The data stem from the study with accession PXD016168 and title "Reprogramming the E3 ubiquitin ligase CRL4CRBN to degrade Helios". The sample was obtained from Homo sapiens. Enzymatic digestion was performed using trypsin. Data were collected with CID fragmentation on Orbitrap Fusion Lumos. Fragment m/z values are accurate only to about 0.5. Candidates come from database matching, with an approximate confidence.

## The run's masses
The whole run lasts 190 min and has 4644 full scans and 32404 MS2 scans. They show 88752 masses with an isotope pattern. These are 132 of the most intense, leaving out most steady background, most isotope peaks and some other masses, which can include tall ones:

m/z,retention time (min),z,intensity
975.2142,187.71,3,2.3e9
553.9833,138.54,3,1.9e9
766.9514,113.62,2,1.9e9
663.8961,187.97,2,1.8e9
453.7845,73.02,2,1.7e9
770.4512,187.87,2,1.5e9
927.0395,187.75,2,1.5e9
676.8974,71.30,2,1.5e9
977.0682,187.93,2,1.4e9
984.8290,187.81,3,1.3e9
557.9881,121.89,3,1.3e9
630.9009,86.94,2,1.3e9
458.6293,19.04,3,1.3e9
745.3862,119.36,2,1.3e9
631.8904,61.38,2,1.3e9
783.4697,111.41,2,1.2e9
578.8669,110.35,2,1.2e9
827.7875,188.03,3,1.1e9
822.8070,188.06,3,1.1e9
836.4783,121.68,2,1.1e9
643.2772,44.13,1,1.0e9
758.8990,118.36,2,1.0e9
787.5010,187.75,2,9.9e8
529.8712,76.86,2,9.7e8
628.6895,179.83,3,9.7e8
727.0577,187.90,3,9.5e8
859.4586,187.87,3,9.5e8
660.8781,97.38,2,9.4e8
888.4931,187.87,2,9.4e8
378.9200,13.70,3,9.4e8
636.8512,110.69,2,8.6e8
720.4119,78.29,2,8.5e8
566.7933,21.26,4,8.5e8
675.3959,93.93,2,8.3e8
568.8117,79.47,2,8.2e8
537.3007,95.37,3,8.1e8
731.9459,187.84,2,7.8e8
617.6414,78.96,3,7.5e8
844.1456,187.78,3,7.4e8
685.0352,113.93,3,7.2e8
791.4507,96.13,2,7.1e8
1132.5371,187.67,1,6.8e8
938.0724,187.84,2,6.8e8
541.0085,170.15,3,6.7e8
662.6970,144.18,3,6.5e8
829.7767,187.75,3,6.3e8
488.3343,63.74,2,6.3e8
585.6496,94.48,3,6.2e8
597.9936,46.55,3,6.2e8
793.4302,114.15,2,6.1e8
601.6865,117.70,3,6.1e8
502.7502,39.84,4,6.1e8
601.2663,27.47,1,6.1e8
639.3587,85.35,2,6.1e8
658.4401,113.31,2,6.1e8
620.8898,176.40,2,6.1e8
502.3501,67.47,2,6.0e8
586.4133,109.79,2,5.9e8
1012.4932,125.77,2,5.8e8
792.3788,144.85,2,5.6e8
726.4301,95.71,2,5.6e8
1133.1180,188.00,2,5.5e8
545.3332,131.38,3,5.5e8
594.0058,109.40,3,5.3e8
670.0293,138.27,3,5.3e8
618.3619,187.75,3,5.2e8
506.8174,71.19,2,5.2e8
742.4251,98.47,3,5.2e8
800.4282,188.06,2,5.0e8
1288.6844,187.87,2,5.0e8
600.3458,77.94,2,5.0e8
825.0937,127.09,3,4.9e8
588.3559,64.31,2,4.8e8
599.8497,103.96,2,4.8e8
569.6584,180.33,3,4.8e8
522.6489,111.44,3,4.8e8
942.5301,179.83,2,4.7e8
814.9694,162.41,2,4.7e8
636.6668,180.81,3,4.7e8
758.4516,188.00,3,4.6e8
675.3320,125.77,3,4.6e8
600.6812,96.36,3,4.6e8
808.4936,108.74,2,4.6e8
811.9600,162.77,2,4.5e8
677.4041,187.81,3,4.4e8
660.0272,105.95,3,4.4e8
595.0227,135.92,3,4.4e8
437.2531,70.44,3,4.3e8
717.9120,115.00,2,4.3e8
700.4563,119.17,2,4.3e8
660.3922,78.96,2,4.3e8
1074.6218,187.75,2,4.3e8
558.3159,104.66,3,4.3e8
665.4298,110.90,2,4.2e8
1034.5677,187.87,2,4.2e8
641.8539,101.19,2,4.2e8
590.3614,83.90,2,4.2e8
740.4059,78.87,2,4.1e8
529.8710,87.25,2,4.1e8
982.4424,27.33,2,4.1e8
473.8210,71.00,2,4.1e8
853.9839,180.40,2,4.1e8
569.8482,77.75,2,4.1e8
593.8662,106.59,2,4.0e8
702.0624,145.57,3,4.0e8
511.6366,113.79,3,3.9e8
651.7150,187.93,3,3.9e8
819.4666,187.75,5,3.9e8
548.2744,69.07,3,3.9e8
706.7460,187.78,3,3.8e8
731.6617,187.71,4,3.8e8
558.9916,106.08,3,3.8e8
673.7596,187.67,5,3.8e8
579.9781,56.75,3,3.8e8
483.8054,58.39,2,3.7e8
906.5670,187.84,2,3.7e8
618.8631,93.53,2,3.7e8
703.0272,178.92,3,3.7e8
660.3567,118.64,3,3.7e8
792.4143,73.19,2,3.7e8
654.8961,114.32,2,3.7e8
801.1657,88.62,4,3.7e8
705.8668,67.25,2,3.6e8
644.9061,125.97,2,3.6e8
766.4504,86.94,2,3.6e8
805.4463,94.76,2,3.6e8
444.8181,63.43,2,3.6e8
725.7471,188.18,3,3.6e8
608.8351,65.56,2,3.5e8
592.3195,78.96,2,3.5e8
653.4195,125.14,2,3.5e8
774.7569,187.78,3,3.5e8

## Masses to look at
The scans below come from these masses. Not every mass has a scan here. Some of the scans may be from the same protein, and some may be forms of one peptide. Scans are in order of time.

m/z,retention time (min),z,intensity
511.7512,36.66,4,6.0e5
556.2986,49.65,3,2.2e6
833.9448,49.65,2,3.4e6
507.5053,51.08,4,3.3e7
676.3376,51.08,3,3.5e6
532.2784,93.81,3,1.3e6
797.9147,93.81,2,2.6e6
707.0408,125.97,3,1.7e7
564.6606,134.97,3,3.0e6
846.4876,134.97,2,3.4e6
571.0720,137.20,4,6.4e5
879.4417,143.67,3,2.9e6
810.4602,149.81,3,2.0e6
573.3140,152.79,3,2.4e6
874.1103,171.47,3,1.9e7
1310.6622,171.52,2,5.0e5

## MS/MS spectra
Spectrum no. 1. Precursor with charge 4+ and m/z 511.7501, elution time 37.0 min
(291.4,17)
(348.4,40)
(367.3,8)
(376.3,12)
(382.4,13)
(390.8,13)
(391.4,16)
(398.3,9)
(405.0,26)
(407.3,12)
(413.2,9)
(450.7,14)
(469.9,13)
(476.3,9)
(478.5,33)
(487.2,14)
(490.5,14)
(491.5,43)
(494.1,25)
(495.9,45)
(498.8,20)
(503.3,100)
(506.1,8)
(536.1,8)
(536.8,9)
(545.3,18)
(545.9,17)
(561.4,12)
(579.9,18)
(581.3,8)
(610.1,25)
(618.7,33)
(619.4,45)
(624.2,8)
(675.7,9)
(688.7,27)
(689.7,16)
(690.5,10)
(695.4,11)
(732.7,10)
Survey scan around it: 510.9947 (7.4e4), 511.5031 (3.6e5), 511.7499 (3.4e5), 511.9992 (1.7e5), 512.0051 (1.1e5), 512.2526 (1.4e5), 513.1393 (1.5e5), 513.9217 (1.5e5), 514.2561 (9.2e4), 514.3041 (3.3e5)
Peptide: [TMT6plex]-HVDNIM[Oxidation]FEN[Deamidated]HTVADR
P(correct): 0.90
Lower-ranked matches: nothing close
Matched peaks: 291.4 b3^2, 348.4 b4^2, 367.3 b1, 407.3 y7^2, 478.5 b6^2, 545.3 y9^2, 561.4 y5, 581.3 b3, 618.7 y10^2, 624.2 b14^3, 675.7 y11^2, 695.4 b4

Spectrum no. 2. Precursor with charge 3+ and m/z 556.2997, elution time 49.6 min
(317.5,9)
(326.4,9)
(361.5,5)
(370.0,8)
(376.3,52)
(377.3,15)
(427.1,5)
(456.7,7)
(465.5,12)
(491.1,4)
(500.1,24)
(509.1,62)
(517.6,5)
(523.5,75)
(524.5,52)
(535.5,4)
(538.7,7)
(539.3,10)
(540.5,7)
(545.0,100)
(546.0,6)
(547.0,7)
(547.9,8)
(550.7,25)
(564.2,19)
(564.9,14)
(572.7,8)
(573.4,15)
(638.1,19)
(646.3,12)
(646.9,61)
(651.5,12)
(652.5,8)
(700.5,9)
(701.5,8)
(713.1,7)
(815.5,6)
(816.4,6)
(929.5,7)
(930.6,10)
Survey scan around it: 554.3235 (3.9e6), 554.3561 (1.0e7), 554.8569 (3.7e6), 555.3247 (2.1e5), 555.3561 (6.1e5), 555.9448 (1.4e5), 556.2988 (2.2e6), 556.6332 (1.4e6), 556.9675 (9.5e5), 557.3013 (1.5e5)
Peptide: [TMT6plex]-INNEDNSQFK[TMT6plex]
P(correct): 0.99
Lower-ranked matches: nothing close
Matched peaks: 326.4 y3^2, 370.0 y4^2, 376.3 y1, 377.3 y1 M+1, 427.1 y5^2, 465.5 b6^2, 500.1 b7-18^2, 509.1 b7^2, 523.5 y2, 550.7 precursor-18^3, 572.7 b8^2, 646.3 b9^2, 651.5 y3, 700.5 b4, 815.5 b5, 929.5 b6

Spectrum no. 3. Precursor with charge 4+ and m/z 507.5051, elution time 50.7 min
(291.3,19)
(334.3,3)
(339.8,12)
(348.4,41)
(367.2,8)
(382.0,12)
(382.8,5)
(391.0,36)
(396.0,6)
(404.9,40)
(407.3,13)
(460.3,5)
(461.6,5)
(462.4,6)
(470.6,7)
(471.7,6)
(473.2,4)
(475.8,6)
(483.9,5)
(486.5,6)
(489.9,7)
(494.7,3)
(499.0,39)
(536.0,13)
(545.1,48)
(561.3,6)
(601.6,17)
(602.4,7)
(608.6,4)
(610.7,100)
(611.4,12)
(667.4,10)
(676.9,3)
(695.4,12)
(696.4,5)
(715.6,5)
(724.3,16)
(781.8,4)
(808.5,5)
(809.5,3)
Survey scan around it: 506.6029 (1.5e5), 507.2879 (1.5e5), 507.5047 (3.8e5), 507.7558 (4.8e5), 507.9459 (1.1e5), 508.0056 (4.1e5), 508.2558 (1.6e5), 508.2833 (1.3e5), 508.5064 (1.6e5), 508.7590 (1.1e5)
Compared with scan 1, the neutral mass is about 16.98 Da lighter. Recurring here: scan 1's b1, b3^2, b4, b4^2, y5 and y9^2. Moved by the same mass, divided by the ion's charge: that scan's y10^2 to 610.7.
Peptide: [TMT6plex]-HVDNIMFENHTVADR
P(correct): 0.99
Lower-ranked matches: nothing close
Matched peaks: 291.3 b3^2, 348.4 b4^2, 367.2 b1, 404.9 b5^2, 460.3 y4, 545.1 y9^2, 561.3 y5, 608.6 b8^2, 610.7 y10^2, 695.4 b4, 696.4 b4 M+1, 724.3 y12^2, 808.5 b5, 809.5 b5 M+1

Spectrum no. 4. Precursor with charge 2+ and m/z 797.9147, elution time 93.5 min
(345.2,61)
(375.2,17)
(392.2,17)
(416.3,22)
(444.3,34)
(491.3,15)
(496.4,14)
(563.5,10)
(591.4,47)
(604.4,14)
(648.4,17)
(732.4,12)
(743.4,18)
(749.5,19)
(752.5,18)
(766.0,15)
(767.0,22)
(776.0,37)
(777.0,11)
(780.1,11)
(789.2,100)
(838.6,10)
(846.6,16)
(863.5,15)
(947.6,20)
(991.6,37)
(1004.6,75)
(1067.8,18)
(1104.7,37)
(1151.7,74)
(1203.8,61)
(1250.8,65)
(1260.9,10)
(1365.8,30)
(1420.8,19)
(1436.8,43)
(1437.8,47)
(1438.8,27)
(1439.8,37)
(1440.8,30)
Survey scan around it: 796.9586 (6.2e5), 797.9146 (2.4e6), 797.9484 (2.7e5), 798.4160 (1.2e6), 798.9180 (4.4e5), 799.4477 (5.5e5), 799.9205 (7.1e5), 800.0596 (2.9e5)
Peptide: [TMT6plex]-DVFGTNQLVGC[Carbamidomethyl]R
P(correct): 0.99
Lower-ranked matches: nothing close
Matched peaks: 345.2 b1, 375.2 y3-17, 392.2 y3, 416.3 a2, 444.3 b2, 491.3 y4, 563.5 a3, 591.4 b3, 604.4 y5, 648.4 b4, 732.4 y6, 749.5 b5, 789.2 precursor-18^2, 846.6 y7, 863.5 b6, 947.6 y8, 991.6 b7, 1004.6 y9, 1104.7 b8, 1151.7 y10, 1203.8 b9, 1250.8 y11, 1260.9 b10, 1420.8 b11

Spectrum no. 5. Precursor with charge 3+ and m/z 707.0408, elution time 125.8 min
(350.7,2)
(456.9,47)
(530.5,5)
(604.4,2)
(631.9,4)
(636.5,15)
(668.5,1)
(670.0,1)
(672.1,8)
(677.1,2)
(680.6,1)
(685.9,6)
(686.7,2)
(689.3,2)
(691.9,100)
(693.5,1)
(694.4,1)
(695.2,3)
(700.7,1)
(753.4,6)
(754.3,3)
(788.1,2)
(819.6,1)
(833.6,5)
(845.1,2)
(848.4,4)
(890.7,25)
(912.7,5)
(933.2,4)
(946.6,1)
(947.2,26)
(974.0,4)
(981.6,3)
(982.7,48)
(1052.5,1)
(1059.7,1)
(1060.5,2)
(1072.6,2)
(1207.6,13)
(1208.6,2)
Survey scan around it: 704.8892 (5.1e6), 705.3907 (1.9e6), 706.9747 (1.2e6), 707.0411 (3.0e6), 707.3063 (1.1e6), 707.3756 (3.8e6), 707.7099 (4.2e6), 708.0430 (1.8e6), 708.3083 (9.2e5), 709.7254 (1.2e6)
Peptide: [TMT6plex]-LK[TMT6plex]PDFPDAYC[Carbamidomethyl]NLAH
P(correct): 0.99
Lower-ranked matches: nothing close
Matched peaks: 456.9 b4^2, 530.5 b5^2, 636.5 b7^2, 672.1 b8^2, 753.4 b9^2, 833.6 b10^2, 848.4 y7, 890.7 b11^2, 912.7 b4, 947.2 b12^2, 982.7 b13^2, 1060.5 y9, 1207.6 y10, 1208.6 y10 M+1

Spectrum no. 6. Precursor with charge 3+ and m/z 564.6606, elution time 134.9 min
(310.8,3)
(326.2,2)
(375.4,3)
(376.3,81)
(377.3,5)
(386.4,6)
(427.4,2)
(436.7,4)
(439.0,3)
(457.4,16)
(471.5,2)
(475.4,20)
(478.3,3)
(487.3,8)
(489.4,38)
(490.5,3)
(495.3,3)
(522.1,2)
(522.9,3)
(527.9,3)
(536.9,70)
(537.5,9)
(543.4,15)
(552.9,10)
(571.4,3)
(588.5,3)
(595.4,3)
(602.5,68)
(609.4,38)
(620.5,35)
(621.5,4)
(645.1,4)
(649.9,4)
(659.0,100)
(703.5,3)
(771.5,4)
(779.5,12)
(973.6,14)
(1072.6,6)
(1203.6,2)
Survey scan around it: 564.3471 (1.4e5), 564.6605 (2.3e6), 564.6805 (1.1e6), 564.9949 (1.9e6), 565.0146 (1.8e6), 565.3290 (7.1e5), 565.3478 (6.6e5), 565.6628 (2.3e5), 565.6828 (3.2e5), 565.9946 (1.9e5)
Peptide: [TMT6plex]-EIVAESDVMLK[TMT6plex]
P(correct): 0.99
Lower-ranked matches: nothing close
Matched peaks: 310.8 y3^2, 376.3 y1, 386.4 b5^2, 471.5 y2-18, 478.3 b7-18^2, 487.3 b7^2, 489.4 y2, 490.5 y2 M+1, 527.9 b8-18^2, 536.9 b8^2, 543.4 a3, 571.4 b3, 602.5 b9^2 or y3-18, 620.5 y3, 621.5 y3 M+1, 649.9 b10-18^2, 659.0 b10^2, 771.5 b5, 973.6 b7, 1072.6 b8, 1203.6 b9

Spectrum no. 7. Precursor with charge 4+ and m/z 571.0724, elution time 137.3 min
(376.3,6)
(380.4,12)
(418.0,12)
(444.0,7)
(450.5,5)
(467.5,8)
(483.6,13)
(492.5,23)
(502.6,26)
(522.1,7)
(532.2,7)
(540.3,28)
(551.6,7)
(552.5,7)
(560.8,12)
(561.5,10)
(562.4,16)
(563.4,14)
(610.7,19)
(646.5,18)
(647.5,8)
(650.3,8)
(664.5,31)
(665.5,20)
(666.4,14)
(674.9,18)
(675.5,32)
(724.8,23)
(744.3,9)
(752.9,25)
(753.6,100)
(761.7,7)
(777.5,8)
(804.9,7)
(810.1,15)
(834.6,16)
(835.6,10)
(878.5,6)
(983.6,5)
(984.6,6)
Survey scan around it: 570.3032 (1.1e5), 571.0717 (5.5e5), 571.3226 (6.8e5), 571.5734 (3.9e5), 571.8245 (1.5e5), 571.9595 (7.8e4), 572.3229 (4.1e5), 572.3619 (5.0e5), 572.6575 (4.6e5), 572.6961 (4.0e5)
Peptide: [TMT6plex]-YVATLGVEVHPLVFHTNR
P(correct): 0.99
Lower-ranked matches: nothing close
Matched peaks: 418.0 b6^2, 444.0 y7^2, 450.5 y11^3, 492.5 y8^2 or b2, 502.6 y13^3, 540.3 y14^3, 560.8 y9^2, 610.7 y10^2, 646.5 b4-18, 647.5 b4-18 M+1, 650.3 b10^2, 664.5 b4, 674.9 y11^2, 724.8 y12^2, 752.9 y13^2, 777.5 b5, 834.6 b6, 835.6 b6 M+1, 983.6 y8

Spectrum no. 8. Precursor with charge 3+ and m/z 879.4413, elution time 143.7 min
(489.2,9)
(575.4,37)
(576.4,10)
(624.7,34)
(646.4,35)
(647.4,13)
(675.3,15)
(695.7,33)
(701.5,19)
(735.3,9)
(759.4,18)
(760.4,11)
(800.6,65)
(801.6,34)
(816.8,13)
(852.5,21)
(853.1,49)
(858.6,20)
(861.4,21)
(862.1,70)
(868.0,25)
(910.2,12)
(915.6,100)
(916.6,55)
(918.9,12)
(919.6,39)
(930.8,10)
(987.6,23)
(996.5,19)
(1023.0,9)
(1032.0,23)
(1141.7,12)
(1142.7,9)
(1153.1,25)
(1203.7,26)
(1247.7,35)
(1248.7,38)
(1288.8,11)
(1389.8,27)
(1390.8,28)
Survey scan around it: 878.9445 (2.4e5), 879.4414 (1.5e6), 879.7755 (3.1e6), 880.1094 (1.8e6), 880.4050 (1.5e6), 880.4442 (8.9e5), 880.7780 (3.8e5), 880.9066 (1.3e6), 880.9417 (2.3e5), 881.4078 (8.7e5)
Peptide: [TMT6plex]-AAETVVDPEM[Oxidation]TPYLDIANQTGR
P(correct): 0.90
Lower-ranked matches: nothing close
Matched peaks: 575.4 y5, 576.4 y5 M+1, 624.7 y11^2, 646.4 y6, 647.4 y6 M+1, 675.3 y12^2, 695.7 b11^2, 701.5 b5, 759.4 y7, 760.4 y7 M+1, 800.6 b6, 801.6 b6 M+1, 852.5 y15-18^2, 861.4 y15^2, 910.2 y16-18^2, 915.6 b7, 916.6 b7 M+1, 918.9 y16^2, 930.8 b15-18^2, 987.6 y9, 996.5 b16^2, 1032.0 b17^2, 1141.7 b9, 1142.7 b9 M+1, 1247.7 y11, 1288.8 b10, 1389.8 b11, 1390.8 b11 M+1

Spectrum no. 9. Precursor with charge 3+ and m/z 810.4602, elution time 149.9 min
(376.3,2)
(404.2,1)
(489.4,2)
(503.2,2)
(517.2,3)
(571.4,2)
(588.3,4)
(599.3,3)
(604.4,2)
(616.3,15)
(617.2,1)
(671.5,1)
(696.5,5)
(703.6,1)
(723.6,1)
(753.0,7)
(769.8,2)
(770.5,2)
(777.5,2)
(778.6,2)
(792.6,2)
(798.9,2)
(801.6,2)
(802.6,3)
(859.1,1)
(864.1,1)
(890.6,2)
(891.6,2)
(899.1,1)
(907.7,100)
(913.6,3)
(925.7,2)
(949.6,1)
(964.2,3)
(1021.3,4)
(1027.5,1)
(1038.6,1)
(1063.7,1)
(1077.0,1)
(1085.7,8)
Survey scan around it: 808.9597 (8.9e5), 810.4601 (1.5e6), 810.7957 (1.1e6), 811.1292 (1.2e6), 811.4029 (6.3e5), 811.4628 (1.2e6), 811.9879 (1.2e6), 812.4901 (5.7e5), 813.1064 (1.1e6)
Peptide: VC[Carbamidomethyl]ENIPIVLC[Carbamidomethyl]GNK[TMT6plex]VDIK[TMT6plex]
P(correct): 0.99
Lower-ranked matches: nothing close
Matched peaks: 376.3 y1, 489.4 y2, 616.3 b5, 617.2 b5 M+1, 696.5 y8^2, 753.0 y9^2, 802.6 y10^2, 907.7 y12^2, 913.6 b14^2, 964.2 y13^2, 1021.3 y14^2, 1038.6 b9, 1085.7 y15^2

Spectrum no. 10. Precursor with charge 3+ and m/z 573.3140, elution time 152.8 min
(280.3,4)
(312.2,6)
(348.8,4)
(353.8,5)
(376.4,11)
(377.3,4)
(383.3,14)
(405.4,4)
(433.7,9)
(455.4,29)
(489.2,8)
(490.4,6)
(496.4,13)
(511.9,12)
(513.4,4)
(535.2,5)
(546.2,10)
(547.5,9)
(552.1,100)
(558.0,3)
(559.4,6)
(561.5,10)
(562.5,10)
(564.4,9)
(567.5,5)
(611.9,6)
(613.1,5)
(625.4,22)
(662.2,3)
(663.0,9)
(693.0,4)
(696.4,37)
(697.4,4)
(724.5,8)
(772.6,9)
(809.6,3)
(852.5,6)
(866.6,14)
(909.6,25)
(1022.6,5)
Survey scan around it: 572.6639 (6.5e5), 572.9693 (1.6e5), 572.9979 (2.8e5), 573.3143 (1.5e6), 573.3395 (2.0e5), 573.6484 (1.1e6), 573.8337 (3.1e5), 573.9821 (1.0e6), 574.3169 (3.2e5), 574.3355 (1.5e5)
Peptide: [TMT6plex]-M[Oxidation]LSFQGLAELAHR
P(correct): 0.99
Lower-ranked matches: nothing close
Matched peaks: 312.2 y2, 348.8 y6^2, 383.3 y3, 405.4 y7^2, 433.7 y8^2, 455.4 b6^2, 490.4 b2, 496.4 y4, 511.9 b7^2, 559.4 b3-18, 567.5 precursor-18^3, 611.9 b9^2, 625.4 y5, 696.4 y6, 697.4 y6 M+1, 724.5 b4, 772.6 b12^2, 809.6 y7, 852.5 b5, 866.6 y8, 909.6 b6, 1022.6 b7

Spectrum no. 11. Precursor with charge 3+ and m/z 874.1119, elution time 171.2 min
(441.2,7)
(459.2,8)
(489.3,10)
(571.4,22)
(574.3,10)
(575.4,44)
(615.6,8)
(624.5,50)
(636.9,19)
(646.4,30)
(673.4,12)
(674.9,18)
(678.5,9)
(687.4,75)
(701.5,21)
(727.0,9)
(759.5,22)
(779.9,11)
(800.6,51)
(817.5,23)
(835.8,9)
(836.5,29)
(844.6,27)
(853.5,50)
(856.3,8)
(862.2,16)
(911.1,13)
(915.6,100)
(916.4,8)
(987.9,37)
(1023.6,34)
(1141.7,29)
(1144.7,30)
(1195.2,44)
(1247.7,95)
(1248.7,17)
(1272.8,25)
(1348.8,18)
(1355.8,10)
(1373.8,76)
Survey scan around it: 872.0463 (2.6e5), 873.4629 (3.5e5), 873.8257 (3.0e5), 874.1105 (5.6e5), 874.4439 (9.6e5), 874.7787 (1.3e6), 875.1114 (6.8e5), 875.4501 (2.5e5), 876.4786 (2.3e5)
Compared with scan 8, the neutral mass is about 15.99 Da lighter. Recurring here: that scan's b7, b9, y5, y6, y7, y11, y11^2 and y12^2. Shifted by that mass, divided by the ion's charge: scan 8's b10 to 1272.8, b11 to 1373.8, b11^2 to 687.4, b17^2 to 1023.6, y15^2 to 853.5.
Peptide: [TMT6plex]-AAETVVDPEMTPYLDIANQTGR
P(correct): 0.90
Lower-ranked matches: nothing close
Matched peaks: 571.4 b9^2, 575.4 y5, 615.6 y11-18^2, 624.5 y11^2, 646.4 y6, 674.9 y12^2, 678.5 b11-18^2, 687.4 b11^2, 701.5 b5, 727.0 b12-18^2, 759.5 y7, 800.6 b6, 817.5 b13^2, 844.6 y15-18^2, 853.5 y15^2, 911.1 y16^2, 915.6 b7, 916.4 b7 M+1, 987.9 b16^2, 1023.6 b17^2, 1141.7 b9, 1144.7 b19^2, 1195.2 b20^2, 1247.7 y11, 1248.7 y11 M+1, 1272.8 b10, 1348.8 y12, 1355.8 b11-18, 1373.8 b11

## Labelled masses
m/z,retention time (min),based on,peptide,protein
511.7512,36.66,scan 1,[TMT6plex]-HVDNIM[Oxidation]FEN[Deamidated]HTVADR,NPLOC4
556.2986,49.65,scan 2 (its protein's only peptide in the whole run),[TMT6plex]-INNEDNSQFK[TMT6plex],TLK1 (rests on one peptide)
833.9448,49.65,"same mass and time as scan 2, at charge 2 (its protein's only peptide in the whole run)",[TMT6plex]-INNEDNSQFK[TMT6plex],TLK1 (rests on one peptide)
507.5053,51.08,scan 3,[TMT6plex]-HVDNIMFENHTVADR,NPLOC4
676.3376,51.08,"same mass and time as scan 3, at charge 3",[TMT6plex]-HVDNIMFENHTVADR,NPLOC4
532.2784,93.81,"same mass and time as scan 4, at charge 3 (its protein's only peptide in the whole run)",[TMT6plex]-DVFGTNQLVGC[Carbamidomethyl]R,CBLB (rests on one peptide)
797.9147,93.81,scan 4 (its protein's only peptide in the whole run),[TMT6plex]-DVFGTNQLVGC[Carbamidomethyl]R,CBLB (rests on one peptide)
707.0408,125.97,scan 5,[TMT6plex]-LK[TMT6plex]PDFPDAYC[Carbamidomethyl]NLAH,OGT
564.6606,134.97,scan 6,[TMT6plex]-EIVAESDVMLK[TMT6plex],NT5C3A
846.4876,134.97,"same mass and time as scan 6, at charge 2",[TMT6plex]-EIVAESDVMLK[TMT6plex],NT5C3A
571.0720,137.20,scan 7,[TMT6plex]-YVATLGVEVHPLVFHTNR,RAN
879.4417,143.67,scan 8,[TMT6plex]-AAETVVDPEM[Oxidation]TPYLDIANQTGR,NUB1
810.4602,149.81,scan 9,VC[Carbamidomethyl]ENIPIVLC[Carbamidomethyl]GNK[TMT6plex]VDIK[TMT6plex],RAN
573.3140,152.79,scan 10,[TMT6plex]-M[Oxidation]LSFQGLAELAHR,OGT
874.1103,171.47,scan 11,[TMT6plex]-AAETVVDPEMTPYLDIANQTGR,NUB1
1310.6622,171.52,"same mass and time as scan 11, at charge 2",[TMT6plex]-AAETVVDPEMTPYLDIANQTGR,NUB1

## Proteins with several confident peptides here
- Scans 5 and 10: 2 peptides of UDP-N-acetylglucosamine--peptide N-acetylglucosaminyltransferase 110 kDa subunit (OGT, O15294). These scans cover residues 18-30 and 458-471 of its 1046 residues.
- Scans 7 and 9: 2 peptides of GTP-binding nuclear protein Ran (RAN, P62826). These scans cover residues 39-56 and 111-127 of its 216 residues.